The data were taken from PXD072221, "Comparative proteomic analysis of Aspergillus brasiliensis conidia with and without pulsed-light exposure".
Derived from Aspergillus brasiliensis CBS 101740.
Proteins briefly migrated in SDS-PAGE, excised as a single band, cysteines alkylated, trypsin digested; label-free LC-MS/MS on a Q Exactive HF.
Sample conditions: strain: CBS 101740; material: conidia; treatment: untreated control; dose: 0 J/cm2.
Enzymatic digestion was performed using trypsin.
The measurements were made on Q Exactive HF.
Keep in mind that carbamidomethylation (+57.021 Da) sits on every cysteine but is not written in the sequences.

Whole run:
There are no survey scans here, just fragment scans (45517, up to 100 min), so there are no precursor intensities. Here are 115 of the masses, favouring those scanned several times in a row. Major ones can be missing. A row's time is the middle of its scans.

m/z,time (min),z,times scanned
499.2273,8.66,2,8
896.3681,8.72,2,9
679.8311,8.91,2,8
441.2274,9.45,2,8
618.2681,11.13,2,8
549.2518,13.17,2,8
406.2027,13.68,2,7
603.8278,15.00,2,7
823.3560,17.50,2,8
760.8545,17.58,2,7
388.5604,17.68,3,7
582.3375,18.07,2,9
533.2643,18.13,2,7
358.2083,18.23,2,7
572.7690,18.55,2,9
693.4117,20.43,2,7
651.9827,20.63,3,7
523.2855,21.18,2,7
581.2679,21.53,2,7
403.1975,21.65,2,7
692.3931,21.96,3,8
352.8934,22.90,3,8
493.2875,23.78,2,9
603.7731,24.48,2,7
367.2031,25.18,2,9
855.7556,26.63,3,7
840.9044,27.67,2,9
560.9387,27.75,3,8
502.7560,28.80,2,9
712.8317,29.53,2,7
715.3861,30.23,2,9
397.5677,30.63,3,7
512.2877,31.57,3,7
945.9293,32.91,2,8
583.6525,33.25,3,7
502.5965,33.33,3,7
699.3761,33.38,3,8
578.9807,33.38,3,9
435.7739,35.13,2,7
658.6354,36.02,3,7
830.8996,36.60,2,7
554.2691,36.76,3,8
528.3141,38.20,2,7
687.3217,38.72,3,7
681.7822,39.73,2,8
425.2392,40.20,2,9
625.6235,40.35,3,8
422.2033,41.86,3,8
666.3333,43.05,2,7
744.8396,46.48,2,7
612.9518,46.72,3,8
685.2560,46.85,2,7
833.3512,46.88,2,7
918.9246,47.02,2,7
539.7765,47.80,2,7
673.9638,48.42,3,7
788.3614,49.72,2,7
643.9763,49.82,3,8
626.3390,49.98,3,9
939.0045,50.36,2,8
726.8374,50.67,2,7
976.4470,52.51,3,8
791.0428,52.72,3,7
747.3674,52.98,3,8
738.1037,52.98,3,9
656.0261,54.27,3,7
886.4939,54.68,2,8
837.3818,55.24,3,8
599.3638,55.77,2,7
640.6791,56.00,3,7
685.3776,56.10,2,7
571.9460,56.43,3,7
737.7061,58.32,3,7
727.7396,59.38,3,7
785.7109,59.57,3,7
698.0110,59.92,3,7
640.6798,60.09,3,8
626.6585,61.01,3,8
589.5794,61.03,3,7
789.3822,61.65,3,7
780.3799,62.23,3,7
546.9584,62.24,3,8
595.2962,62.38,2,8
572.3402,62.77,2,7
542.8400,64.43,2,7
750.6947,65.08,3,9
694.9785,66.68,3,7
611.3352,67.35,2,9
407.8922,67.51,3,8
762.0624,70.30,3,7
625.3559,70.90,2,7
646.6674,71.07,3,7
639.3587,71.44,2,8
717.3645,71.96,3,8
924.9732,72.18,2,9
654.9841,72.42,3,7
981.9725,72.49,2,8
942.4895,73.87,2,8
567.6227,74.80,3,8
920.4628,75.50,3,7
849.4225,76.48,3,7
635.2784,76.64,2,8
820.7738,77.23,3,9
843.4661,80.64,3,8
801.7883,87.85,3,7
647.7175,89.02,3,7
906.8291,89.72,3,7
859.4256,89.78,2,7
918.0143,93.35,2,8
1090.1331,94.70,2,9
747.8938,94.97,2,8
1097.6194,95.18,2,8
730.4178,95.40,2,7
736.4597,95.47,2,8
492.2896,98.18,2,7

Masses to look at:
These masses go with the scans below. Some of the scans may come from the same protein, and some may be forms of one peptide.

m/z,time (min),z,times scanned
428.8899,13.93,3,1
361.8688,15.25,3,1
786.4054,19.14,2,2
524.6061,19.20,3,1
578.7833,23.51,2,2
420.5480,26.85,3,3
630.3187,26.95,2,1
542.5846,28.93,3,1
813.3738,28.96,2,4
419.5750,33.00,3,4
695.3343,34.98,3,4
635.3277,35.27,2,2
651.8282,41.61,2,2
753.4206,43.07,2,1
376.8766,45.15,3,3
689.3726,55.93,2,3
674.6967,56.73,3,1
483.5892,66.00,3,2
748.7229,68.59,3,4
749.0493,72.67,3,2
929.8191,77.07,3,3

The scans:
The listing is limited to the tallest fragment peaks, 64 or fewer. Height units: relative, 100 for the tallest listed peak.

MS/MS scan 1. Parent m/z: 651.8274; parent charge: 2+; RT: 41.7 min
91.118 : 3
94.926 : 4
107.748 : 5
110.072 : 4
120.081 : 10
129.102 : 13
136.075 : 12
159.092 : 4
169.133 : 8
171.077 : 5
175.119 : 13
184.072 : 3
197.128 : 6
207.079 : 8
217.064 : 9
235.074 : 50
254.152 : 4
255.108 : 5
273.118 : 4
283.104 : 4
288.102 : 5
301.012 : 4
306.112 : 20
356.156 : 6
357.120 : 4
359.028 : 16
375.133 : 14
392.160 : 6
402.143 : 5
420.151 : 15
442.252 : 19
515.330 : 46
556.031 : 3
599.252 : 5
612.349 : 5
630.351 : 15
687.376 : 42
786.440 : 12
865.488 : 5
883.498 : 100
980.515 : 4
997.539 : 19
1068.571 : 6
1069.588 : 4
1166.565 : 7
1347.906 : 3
Possible sequences: {"M[+15.9949]SANPVGN[+0.9840]GGLLR": "confident, 99%"}
Matched peaks: 169.133 [internal-PV-CO], 171.077 [b2-CH4SO], 175.119 [y1], 197.128 [internal-PV], 207.079 [a2], 217.064 [b2-H2O], 235.074 [b2], 255.108 [internal-SAN-H2O], 273.118 [internal-SAN], 288.102 [b3-H2O], 306.112 [b3], 356.156 [b4-CH4SO], 392.160 [a4], 402.143 [b4-H2O], 420.151 [b4], 442.252 [y9²⁺], 515.330 [y5], 599.252 [b6-NH3], 630.351 [y6], 687.376 [y7], 786.440 [y8], 883.498 [y9], 980.515 [y10-NH3], 997.539 [y10], 1068.571 [y11]

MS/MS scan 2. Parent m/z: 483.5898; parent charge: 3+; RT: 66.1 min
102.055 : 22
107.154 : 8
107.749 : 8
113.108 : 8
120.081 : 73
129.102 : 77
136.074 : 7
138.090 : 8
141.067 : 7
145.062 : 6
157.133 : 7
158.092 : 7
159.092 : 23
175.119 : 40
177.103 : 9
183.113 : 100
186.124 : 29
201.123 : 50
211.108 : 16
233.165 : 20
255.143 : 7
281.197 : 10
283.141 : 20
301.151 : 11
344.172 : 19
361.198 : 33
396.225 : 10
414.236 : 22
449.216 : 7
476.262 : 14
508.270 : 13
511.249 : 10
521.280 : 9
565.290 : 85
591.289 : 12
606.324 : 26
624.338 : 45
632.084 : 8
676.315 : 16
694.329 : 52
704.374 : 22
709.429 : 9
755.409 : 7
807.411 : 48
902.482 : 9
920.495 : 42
Possible sequences: {"EVDGKLLEGFWR": "confident, 99%"}
Matched peaks: 102.055 [a1], 120.081 [imm. F], 158.092 [y1-NH3], 159.092 [imm. W], 175.119 [y1], 186.124 [internal-GK], 201.123 [a2], 211.108 [b2-H2O], 301.151 [internal-DGK], 344.172 [y2-NH3], 361.198 [y2], 414.236 [internal-DGKL], 508.270 [y3], 511.249 [b5-H2O], 565.290 [y4], 624.338 [b6-H2O], 676.315 [y5-H2O], 694.329 [y5], 807.411 [y6], 902.482 [y7-H2O], 920.495 [y7]

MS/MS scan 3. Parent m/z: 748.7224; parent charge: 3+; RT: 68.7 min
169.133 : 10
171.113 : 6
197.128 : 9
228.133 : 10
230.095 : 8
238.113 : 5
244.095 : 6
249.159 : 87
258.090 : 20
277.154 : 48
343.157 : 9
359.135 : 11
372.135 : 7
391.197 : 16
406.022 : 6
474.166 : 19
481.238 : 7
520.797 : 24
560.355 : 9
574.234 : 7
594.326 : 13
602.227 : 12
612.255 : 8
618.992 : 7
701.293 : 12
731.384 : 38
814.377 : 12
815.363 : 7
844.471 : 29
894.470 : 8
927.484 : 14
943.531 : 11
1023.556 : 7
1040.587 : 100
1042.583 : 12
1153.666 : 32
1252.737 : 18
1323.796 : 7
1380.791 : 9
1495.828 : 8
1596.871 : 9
Possible sequences: {"YLNPCTDGAVLPVLHLNGYK": "confident, 99%"}
Matched peaks: 169.133 [internal-PV-CO], 171.113 [internal-AV], 197.128 [internal-PV], 228.133 [internal-LN], 230.095 [internal-PC-CO], 244.095 [internal-DGA], 249.159 [a2], 258.090 [internal-PC], 277.154 [b2], 359.135 [internal-PCT], 372.135 [internal-NPC], 391.197 [b3], 474.166 [internal-PCTD], 481.238 [y4], 520.797 [y9²⁺], 560.355 [internal-PVLHL], 594.326 [y5], 731.384 [y6], 844.471 [y7], 927.484 [y17²⁺], 943.531 [y8], 1023.556 [y9-NH3], 1040.587 [y9], 1153.666 [y10], 1252.737 [y11], 1323.796 [y12], 1380.791 [y13], 1495.828 [y14], 1596.871 [y15]

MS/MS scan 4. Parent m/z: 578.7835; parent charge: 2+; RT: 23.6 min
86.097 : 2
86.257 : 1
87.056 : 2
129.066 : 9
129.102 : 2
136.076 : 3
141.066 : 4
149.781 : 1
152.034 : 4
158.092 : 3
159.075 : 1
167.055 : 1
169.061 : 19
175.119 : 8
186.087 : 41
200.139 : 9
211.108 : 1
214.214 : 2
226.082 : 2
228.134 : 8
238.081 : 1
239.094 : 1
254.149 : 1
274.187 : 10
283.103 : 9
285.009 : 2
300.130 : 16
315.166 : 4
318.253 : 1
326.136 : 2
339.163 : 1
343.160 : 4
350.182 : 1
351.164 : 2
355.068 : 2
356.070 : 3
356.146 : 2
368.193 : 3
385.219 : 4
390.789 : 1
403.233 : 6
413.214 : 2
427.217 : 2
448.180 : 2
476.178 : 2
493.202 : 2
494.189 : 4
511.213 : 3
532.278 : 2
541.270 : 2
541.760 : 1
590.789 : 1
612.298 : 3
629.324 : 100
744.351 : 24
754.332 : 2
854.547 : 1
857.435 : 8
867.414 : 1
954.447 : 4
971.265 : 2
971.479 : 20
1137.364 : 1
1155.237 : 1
Possible sequences: {"GQNLDPEEVR": "confident, 99%"}
Matched peaks: 86.097 [imm. L/I], 87.056 [imm. N], 158.092 [a2], 169.061 [b2-NH3], 175.119 [y1], 186.087 [b2], 200.139 [internal-NL-CO], 228.134 [internal-NL], 274.187 [y2], 283.103 [b3-NH3], 300.130 [b3], 315.166 [y5²⁺], 343.160 [internal-NLD], 356.146 [internal-PEE], 385.219 [y3-H2O], 403.233 [y3], 413.214 [b4], 511.213 [b5-NH3], 541.270 [y9-H2O²⁺], 541.760 [y9-NH3²⁺], 612.298 [y5-NH3], 629.324 [y5], 744.351 [y6], 754.332 [b7], 857.435 [y7], 954.447 [y8-NH3], 971.479 [y8]

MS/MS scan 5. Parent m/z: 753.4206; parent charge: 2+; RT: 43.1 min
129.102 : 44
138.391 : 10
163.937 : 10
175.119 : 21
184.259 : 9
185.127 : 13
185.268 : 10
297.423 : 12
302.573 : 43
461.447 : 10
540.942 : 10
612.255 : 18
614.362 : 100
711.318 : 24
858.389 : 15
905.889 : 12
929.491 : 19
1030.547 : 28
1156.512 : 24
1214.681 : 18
Possible sequences: {"KYALTSIDPGATIR": "fairly confident, 90%"}
Matched peaks: 175.119 [y1], 185.127 [internal-AL], 614.362 [y6], 929.491 [y9], 1030.547 [y10], 1214.681 [y12]

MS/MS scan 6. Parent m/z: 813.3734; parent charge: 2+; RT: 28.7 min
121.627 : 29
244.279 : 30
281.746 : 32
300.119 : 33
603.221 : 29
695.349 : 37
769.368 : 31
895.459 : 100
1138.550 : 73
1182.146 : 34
Possible sequences: {"PSDSTDQSISAYGAAR": "fairly confident, 90%"}
Matched peaks: 300.119 [b3], 603.221 [b6], 695.349 [y7], 895.459 [y9], 1138.550 [y11]

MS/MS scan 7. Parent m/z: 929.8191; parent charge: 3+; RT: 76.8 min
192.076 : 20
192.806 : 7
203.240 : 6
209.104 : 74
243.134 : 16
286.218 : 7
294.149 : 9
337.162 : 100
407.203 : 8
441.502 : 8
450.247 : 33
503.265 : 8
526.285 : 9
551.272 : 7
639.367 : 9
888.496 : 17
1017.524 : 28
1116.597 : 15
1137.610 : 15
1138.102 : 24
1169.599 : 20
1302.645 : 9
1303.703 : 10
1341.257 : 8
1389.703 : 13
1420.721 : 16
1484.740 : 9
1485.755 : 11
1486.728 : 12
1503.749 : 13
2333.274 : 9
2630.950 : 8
Possible sequences: {"AHQIPITDVLTNPSHLQLLESWM[+15.9949]K": "tentative, 60%"}
Matched peaks: 209.104 [b2], 243.134 [internal-LE], 294.149 [y2], 337.162 [b3], 450.247 [b4], 503.265 [y4-CH4SO], 526.285 [internal-PITDV], 1303.703 [b12]

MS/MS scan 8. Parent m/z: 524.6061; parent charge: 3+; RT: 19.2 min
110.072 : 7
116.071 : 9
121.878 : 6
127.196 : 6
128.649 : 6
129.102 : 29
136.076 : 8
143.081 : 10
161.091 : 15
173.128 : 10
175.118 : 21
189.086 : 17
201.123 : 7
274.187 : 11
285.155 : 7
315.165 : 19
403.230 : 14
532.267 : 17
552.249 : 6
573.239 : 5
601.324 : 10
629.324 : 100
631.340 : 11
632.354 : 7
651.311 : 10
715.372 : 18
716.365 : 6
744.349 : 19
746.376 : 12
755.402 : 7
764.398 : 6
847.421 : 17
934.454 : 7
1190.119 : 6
Compared with scan 4, the neutral mass is about 415.24 Da heavier. The peaks in common include scan 4's y1, y2, y3, y5, y5²⁺ and y6. Shifted by that mass: that scan's b2 to 601.324 (b6 here), b3 to 715.372 (b7 here).
Possible sequences: {"STVKGQNLDPEEVR": "confident, 99%"}
Matched peaks: 161.091 [a2], 173.128 [internal-TV-CO], 175.118 [y1], 189.086 [b2], 201.123 [internal-TV], 274.187 [y2], 315.165 [y5²⁺], 403.230 [y3], 532.267 [y4], 601.324 [b6], 629.324 [y5], 715.372 [b7], 744.349 [y6]

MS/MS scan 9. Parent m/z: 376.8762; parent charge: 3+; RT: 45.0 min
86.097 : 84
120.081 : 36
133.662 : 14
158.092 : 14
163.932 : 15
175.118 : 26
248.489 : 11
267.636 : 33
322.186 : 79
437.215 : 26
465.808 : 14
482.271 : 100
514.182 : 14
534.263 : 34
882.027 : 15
Possible sequences: {"RPLDLPDFR": "confident, 99%"}
Matched peaks: 86.097 [imm. L/I], 120.081 [imm. F], 158.092 [y1-NH3], 175.118 [y1], 267.636 [y4²⁺], 322.186 [y2], 437.215 [y3], 482.271 [b4], 534.263 [y4]

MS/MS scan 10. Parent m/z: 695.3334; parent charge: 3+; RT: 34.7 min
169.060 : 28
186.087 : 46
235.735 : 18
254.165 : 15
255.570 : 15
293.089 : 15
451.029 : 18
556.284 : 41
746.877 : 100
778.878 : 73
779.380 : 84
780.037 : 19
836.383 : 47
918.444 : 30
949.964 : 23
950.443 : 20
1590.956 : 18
Possible sequences: {"GQNLDPEEVRKM[+15.9949]DAYFR": "fairly confident, 90%"}
Matched peaks: 169.060 [b2-NH3], 186.087 [b2], 556.284 [y4], 746.877 [y12-CH4SO²⁺], 778.878 [y12²⁺], 779.380 [y12²⁺ isotope], 836.383 [y13²⁺], 949.964 [y15²⁺]

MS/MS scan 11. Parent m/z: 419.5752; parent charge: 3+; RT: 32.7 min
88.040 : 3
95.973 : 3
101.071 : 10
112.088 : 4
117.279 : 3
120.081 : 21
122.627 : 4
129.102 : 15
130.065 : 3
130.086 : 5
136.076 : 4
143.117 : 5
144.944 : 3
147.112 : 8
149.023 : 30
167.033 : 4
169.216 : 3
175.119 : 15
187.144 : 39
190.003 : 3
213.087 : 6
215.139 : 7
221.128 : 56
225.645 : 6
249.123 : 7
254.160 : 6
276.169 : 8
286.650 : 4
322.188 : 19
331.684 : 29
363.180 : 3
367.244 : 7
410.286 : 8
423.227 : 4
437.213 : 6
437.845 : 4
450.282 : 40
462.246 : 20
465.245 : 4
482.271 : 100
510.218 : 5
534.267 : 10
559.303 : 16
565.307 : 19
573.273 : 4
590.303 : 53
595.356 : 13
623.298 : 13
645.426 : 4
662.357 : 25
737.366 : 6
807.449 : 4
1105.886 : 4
Compared with scan 9, the neutral mass is about 128.10 Da heavier. Shared peaks include that scan's b4. Moved by the same mass, divided by the ion's charge: scan 9's y2 to 450.282 (y3 here), y3 to 565.307 (y4 here), y4 to 662.357 (y5 here), y4²⁺ to 331.684 (y5²⁺ here).
Possible sequences: {"RPLDLPDFRK": "confident, 99%"}
Matched peaks: 88.040 [imm. D], 112.088 [imm. R-NH3], 120.081 [imm. F], 129.102 [y1-H2O], 130.086 [y1-NH3], 147.112 [y1], 175.119 [b3-H2O²⁺], 213.087 [internal-PD], 225.645 [y3²⁺], 254.160 [b2], 331.684 [y5²⁺], 367.244 [b3], 450.282 [y3], 465.245 [b4-NH3], 482.271 [b4], 565.307 [y4], 595.356 [b5], 662.357 [y5]

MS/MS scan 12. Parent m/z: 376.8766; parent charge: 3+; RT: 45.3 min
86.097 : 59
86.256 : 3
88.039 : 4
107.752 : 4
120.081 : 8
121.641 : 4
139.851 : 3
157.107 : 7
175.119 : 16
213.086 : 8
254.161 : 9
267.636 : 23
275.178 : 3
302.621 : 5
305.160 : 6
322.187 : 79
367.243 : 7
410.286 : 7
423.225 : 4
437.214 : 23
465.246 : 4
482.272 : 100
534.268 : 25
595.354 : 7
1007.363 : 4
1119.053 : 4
Same precursor as scan 9 and at about the same time. Shared peaks include that scan's b4, y1, y2, y3, y4 and y4²⁺.
Possible sequences: {"RPLDLPDFR": "confident, 99%"}
Matched peaks: 86.097 [imm. L/I], 88.039 [imm. D], 120.081 [imm. F], 157.107 [y1-H2O], 175.119 [y1], 213.086 [internal-PD], 254.161 [b2], 267.636 [y4²⁺], 305.160 [y2-NH3], 322.187 [y2], 367.243 [b3], 437.214 [y3], 465.246 [b4-NH3], 482.272 [b4], 534.268 [y4], 595.354 [b5]

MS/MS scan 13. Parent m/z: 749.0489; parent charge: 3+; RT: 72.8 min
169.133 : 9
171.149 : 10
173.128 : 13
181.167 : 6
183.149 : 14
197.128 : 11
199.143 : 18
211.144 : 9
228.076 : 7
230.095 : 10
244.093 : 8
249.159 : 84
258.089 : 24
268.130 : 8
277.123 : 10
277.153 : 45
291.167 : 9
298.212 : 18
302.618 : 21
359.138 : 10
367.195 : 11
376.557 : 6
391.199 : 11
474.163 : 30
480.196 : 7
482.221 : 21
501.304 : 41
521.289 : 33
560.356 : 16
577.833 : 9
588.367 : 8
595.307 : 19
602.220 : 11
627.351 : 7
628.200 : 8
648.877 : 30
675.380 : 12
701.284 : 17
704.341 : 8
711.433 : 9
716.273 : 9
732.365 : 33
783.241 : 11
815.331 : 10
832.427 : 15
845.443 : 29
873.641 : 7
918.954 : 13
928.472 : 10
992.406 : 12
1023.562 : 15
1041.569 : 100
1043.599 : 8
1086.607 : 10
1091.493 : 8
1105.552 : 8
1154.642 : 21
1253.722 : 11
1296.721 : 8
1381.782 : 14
Compared with scan 3, the neutral mass is about 0.98 Da heavier. Shared peaks include that scan's b2 and b3. Moved by the same mass: scan 3's y4 to 482.221, y5 to 595.307, y6 to 732.365, y7 to 845.443, y9 to 1041.569.
Possible sequences: {"YLNPCTDGAVLPVLHLN[+0.9840]GYK": "confident, 98%"}
Matched peaks: 169.133 [internal-PV-CO], 183.149 [internal-LP-CO], 197.128 [internal-PV], 211.144 [internal-LP], 230.095 [internal-PC-CO], 244.093 [internal-DGA], 249.159 [a2], 258.089 [internal-PC], 277.153 [b2], 359.138 [internal-PCT], 367.195 [y3], 391.199 [b3], 474.163 [internal-PCTD], 482.221 [y4], 521.289 [y9²⁺], 560.356 [internal-PVLHL], 577.833 [y10²⁺], 595.307 [y5], 602.220 [internal-PCTDGA], 675.380 [internal-PVLHLN[+0.9840]], 732.365 [y6], 845.443 [y7], 918.954 [y17-H2O²⁺], 992.406 [b9], 1041.569 [y9], 1091.493 [b10], 1154.642 [y10], 1253.722 [y11], 1381.782 [y13]

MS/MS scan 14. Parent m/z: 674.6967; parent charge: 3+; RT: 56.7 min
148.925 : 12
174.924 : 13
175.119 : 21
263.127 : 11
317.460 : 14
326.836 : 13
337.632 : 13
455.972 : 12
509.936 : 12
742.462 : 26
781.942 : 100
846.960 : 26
Possible sequences: {"DSKEPFRPHWPMIILR": "tentative, 60%"}
Matched peaks: 175.119 [y1], 742.462 [y6], 781.942 [y12²⁺]

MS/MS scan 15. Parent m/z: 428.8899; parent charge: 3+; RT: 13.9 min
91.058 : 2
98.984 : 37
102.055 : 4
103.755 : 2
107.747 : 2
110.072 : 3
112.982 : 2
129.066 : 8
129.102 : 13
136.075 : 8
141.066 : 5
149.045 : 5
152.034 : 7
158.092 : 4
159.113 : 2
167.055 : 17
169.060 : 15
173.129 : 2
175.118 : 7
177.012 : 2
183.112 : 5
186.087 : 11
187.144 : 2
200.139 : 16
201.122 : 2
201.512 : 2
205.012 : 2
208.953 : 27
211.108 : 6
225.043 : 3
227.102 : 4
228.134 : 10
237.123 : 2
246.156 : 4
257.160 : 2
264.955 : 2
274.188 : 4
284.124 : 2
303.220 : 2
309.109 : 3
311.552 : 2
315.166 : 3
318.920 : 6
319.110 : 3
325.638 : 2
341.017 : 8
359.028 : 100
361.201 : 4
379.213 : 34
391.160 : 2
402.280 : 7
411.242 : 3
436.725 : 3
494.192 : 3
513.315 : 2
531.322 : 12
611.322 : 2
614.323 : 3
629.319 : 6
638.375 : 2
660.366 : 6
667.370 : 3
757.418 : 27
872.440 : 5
Relative to scan 4, the neutral mass is about 128.10 Da heavier. Shared peaks include that scan's b2. Moved by the same mass, divided by the ion's charge: scan 4's y2 to 402.280 (y3 here), y3 to 531.322 (y4 here), y5 to 757.418 (y6 here), y5²⁺ to 379.213 (y6²⁺ here), y6 to 872.440 (y7 here).
Possible sequences: {"GQNLDPEEVRK": "confident, 99%"}
Matched peaks: 102.055 [imm. E], 129.102 [y1-H2O], 158.092 [a2], 169.060 [b2-NH3], 186.087 [b2], 257.160 [y4-H2O²⁺], 379.213 [y6²⁺], 402.280 [y3], 436.725 [y7²⁺], 513.315 [y4-H2O], 531.322 [y4], 614.323 [y10²⁺], 660.366 [y5], 757.418 [y6], 872.440 [y7]

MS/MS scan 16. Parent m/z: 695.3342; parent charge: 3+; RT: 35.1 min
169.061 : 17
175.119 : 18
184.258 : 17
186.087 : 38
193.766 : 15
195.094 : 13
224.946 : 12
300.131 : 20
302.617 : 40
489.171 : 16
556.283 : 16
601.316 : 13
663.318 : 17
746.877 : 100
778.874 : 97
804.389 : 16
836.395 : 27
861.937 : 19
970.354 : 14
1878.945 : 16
The same precursor as scan 10 and at about the same time. Shared peaks include scan 10's b2, y4, y12²⁺ and y13²⁺.
Possible sequences: {"GQNLDPEEVRKM[+15.9949]DAYFR": "fairly confident, 90%"}
Matched peaks: 169.061 [b2-NH3], 175.119 [y1], 186.087 [b2], 300.131 [b3], 556.283 [y4], 601.316 [y9²⁺], 746.877 [y12-CH4SO²⁺], 778.874 [y12²⁺], 804.389 [y13-CH4SO²⁺], 836.395 [y13²⁺]

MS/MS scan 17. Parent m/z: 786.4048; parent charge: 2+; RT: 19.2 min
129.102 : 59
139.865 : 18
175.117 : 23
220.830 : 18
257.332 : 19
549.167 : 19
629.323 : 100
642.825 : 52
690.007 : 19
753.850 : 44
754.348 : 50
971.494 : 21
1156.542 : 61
Relative to scan 4, this peptide measures about 415.24 Da heavier. The peaks in common include that scan's y1, y5 and y8.
Possible sequences: {"STVKGQNLDPEEVR": "fairly confident, 90%"}
Matched peaks: 175.117 [y1], 629.323 [y5], 642.825 [y11²⁺], 971.494 [y8], 1156.542 [y10]

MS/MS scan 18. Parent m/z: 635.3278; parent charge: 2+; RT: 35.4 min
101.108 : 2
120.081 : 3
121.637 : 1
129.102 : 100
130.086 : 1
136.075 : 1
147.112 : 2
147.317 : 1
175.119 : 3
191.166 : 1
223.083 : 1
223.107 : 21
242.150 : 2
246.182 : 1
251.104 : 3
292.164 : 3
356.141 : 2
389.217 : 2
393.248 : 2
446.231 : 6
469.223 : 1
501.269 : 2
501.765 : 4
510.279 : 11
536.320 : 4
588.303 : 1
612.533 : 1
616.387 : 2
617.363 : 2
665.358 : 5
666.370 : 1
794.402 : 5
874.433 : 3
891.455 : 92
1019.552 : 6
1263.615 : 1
Possible sequences: {"SYKPEELFTR": "confident, 99%"}
Matched peaks: 101.108 [imm. K], 120.081 [imm. F], 136.075 [imm. Y], 175.119 [y1], 223.107 [a2], 251.104 [b2], 292.164 [internal-YK], 389.217 [internal-YKP], 446.231 [y7²⁺], 501.269 [y8-H2O²⁺], 501.765 [y8-NH3²⁺], 510.279 [y8²⁺], 536.320 [y4], 665.358 [y5], 794.402 [y6], 874.433 [y7-NH3], 891.455 [y7], 1019.552 [y8]

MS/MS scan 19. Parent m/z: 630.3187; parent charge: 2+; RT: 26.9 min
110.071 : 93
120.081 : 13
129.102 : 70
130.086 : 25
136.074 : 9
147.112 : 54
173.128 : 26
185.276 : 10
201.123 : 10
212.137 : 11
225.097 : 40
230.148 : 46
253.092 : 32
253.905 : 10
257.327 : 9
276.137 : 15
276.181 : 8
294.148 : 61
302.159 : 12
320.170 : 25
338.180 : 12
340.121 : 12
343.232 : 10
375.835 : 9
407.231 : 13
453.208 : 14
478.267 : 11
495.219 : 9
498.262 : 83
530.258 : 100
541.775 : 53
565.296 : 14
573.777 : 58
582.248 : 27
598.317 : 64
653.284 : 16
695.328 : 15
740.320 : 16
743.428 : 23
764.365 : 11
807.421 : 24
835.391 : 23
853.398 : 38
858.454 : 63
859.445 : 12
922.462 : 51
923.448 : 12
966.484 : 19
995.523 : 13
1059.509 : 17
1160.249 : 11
Possible sequences: {"ISHDELSALM[+15.9949]K": "confident, 99%"}
Matched peaks: 110.071 [imm. H], 129.102 [y1-H2O], 130.086 [y1-NH3], 147.112 [y1], 173.128 [a2], 201.123 [b2], 225.097 [internal-SH], 230.148 [y2-CH4SO], 253.092 [internal-HD], 276.137 [y2-H2O], 294.148 [y2], 320.170 [b3-H2O], 338.180 [b3], 340.121 [internal-SHD], 343.232 [y3-CH4SO], 407.231 [y3], 453.208 [b4], 478.267 [y4], 495.219 [internal-HDEL], 498.262 [y9-CH4SO²⁺], 530.258 [y9²⁺], 541.775 [y10-CH4SO²⁺], 565.296 [y5], 573.777 [y10²⁺], 582.248 [b5], 598.317 [precursor-CH4SO²⁺], 695.328 [b6], 743.428 [y7-CH4SO], 764.365 [b7-H2O], 807.421 [y7], 835.391 [b8-H2O], 853.398 [b8], 858.454 [y8-CH4SO], 922.462 [y8], 966.484 [b9], 1059.509 [y9]

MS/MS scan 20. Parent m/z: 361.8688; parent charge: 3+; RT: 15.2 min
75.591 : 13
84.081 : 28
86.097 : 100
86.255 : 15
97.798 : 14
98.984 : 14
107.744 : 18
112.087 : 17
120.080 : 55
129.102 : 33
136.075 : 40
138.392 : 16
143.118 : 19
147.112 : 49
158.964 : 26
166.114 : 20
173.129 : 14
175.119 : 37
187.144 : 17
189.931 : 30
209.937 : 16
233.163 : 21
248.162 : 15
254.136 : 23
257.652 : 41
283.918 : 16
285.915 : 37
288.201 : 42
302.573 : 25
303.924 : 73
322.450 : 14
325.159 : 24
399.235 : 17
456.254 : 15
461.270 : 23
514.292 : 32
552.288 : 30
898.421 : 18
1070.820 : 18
Possible sequences: {"EGRLNPELR": "fairly confident, 85%"}
Matched peaks: 86.097 [imm. L/I], 112.087 [imm. R-NH3], 175.119 [y1], 257.652 [y4²⁺], 288.201 [y2], 325.159 [b3-H2O], 399.235 [y3-H2O], 456.254 [b4], 514.292 [y4], 552.288 [b5-H2O]

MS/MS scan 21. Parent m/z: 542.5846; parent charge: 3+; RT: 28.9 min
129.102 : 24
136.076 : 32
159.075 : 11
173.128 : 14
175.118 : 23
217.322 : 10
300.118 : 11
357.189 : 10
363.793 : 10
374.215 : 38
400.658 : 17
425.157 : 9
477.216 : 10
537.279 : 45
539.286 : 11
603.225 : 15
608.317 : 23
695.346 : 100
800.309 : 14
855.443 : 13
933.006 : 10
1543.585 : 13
The same neutral mass as scan 6, in a different charge state and at about the same time. Recurring here: that scan's b3, b6 and y7.
Possible sequences: {"PSDSTDQSISAYGAAR": "fairly confident, 90%"}
Matched peaks: 136.076 [imm. Y], 159.075 [internal-SA], 175.118 [y1], 300.118 [b3], 357.189 [y4-NH3], 374.215 [y4], 537.279 [y5], 603.225 [b6], 608.317 [y6], 695.346 [y7], 800.309 [b8-H2O]

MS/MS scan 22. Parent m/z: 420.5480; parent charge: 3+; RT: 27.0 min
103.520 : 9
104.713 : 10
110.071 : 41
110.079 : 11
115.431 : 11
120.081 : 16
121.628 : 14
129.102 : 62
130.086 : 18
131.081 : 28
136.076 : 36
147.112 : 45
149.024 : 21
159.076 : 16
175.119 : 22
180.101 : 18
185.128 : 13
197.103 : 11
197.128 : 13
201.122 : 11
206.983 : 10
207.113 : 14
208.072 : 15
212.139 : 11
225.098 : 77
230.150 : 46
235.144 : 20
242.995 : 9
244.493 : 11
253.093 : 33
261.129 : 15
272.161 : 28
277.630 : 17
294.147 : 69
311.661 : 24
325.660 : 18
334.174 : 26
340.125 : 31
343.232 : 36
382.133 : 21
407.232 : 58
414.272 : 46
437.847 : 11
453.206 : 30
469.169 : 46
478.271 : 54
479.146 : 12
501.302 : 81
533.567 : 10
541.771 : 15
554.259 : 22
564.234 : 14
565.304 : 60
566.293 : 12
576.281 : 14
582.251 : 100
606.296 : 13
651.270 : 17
Same neutral mass as scan 19, at another charge and at about the same time. Shared peaks include that scan's b2, b4, b5, y1, y2, y3, y4 and y5.
Possible sequences: {"ISHDELSALM[+15.9949]K": "confident, 99%"}
Matched peaks: 110.071 [imm. H], 129.102 [y1-H2O], 130.086 [y1-NH3], 147.112 [y1], 201.122 [b2], 230.150 [y2-CH4SO], 272.161 [internal-LSA], 294.147 [y2], 340.125 [internal-SHD], 343.232 [y3-CH4SO], 382.133 [internal-HDE], 407.232 [y3], 414.272 [y4-CH4SO], 453.206 [b4], 469.169 [internal-SHDE], 478.271 [y4], 501.302 [y5-CH4SO], 554.259 [a5], 564.234 [b5-H2O], 565.304 [y5], 582.251 [b5]

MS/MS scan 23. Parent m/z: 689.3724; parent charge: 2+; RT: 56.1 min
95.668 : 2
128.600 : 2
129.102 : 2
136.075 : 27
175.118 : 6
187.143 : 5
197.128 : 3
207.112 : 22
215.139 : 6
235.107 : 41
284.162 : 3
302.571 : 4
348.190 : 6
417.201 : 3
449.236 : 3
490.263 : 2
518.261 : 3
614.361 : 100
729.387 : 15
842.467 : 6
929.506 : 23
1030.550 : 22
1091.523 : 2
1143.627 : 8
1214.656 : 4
Relative to scan 5, the neutral mass is about 128.10 Da lighter. Shared peaks include that scan's y1, y6, y9, y10 and y12.
Possible sequences: {"YALTSIDPGATIR": "confident, 99%"}
Matched peaks: 136.075 [imm. Y], 175.118 [y1], 187.143 [internal-LT-CO], 197.128 [internal-LT-H2O], 207.112 [a2], 215.139 [internal-LT], 235.107 [b2], 348.190 [b3], 449.236 [b4], 518.261 [b5-H2O], 614.361 [y6], 729.387 [y7], 842.467 [y8], 929.506 [y9], 1030.550 [y10], 1143.627 [y11], 1214.656 [y12]

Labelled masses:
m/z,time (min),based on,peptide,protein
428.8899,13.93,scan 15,GQNLDPEEVRK,Xylulose 5-phosphate/Fructose 6-phosphate phosphoketolase N-terminal domain-containing protein (A0A1L9U589)
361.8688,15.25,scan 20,EGRLNPELR,Xylulose 5-phosphate/Fructose 6-phosphate phosphoketolase N-terminal domain-containing protein (A0A1L9U589)
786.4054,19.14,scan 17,STVKGQNLDPEEVR,Xylulose 5-phosphate/Fructose 6-phosphate phosphoketolase N-terminal domain-containing protein (A0A1L9U589)
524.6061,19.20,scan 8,STVKGQNLDPEEVR,Xylulose 5-phosphate/Fructose 6-phosphate phosphoketolase N-terminal domain-containing protein (A0A1L9U589)
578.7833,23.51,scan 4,GQNLDPEEVR,Xylulose 5-phosphate/Fructose 6-phosphate phosphoketolase N-terminal domain-containing protein (A0A1L9U589)
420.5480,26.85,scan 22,ISHDELSALM[+15.9949]K,Xylulose 5-phosphate/Fructose 6-phosphate phosphoketolase N-terminal domain-containing protein (A0A1L9U589)
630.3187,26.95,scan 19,ISHDELSALM[+15.9949]K,Xylulose 5-phosphate/Fructose 6-phosphate phosphoketolase N-terminal domain-containing protein (A0A1L9U589)
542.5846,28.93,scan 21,PSDSTDQSISAYGAAR,Xylulose 5-phosphate/Fructose 6-phosphate phosphoketolase N-terminal domain-containing protein (A0A1L9U589)
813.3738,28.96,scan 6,PSDSTDQSISAYGAAR,Xylulose 5-phosphate/Fructose 6-phosphate phosphoketolase N-terminal domain-containing protein (A0A1L9U589)
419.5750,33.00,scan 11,RPLDLPDFRK,Xylulose 5-phosphate/Fructose 6-phosphate phosphoketolase N-terminal domain-containing protein (A0A1L9U589)
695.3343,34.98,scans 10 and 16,GQNLDPEEVRKM[+15.9949]DAYFR,Xylulose 5-phosphate/Fructose 6-phosphate phosphoketolase N-terminal domain-containing protein (A0A1L9U589)
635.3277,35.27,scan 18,SYKPEELFTR,Xylulose 5-phosphate/Fructose 6-phosphate phosphoketolase N-terminal domain-containing protein (A0A1L9U589)
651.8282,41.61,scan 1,M[+15.9949]SANPVGN[+0.9840]GGLLR,Xylulose 5-phosphate/Fructose 6-phosphate phosphoketolase N-terminal domain-containing protein (A0A1L9U589)
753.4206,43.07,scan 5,KYALTSIDPGATIR,Xylulose 5-phosphate/Fructose 6-phosphate phosphoketolase N-terminal domain-containing protein (A0A1L9U589)
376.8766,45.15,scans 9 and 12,RPLDLPDFR,Xylulose 5-phosphate/Fructose 6-phosphate phosphoketolase N-terminal domain-containing protein (A0A1L9U589)
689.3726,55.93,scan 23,YALTSIDPGATIR,Xylulose 5-phosphate/Fructose 6-phosphate phosphoketolase N-terminal domain-containing protein (A0A1L9U589)
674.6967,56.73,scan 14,DSKEPFRPHWPMIILR (uncertain),"Xylulose 5-phosphate/Fructose 6-phosphate phosphoketolase N-terminal domain-containing protein (A0A1L9U589), if the peptide is right"
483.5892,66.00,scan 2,EVDGKLLEGFWR,Xylulose 5-phosphate/Fructose 6-phosphate phosphoketolase N-terminal domain-containing protein (A0A1L9U589)
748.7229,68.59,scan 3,YLNPCTDGAVLPVLHLNGYK,Xylulose 5-phosphate/Fructose 6-phosphate phosphoketolase N-terminal domain-containing protein (A0A1L9U589)
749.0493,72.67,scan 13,YLNPCTDGAVLPVLHLN[+0.9840]GYK,Xylulose 5-phosphate/Fructose 6-phosphate phosphoketolase N-terminal domain-containing protein (A0A1L9U589)
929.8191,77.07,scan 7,AHQIPITDVLTNPSHLQLLESWM[+15.9949]K (uncertain),"Xylulose 5-phosphate/Fructose 6-phosphate phosphoketolase N-terminal domain-containing protein (A0A1L9U589), if the peptide is right"

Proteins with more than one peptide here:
- Scans 1, 2, 3, 4, 5, 6, 8, 9, 10, 11, 12, 13, 15, 16, 17, 18, 19, 20, 21, 22 and 23: 15 peptides of Xylulose 5-phosphate/Fructose 6-phosphate phosphoketolase N-terminal domain-containing protein (ASPBRDRAFT_137379, A0A1L9U589). These scans cover residues 2-38, 207-226, 236-246, 312-323, 348-366 and 376-411 of its 815 residues. Scans 7 and 14 may belong here too.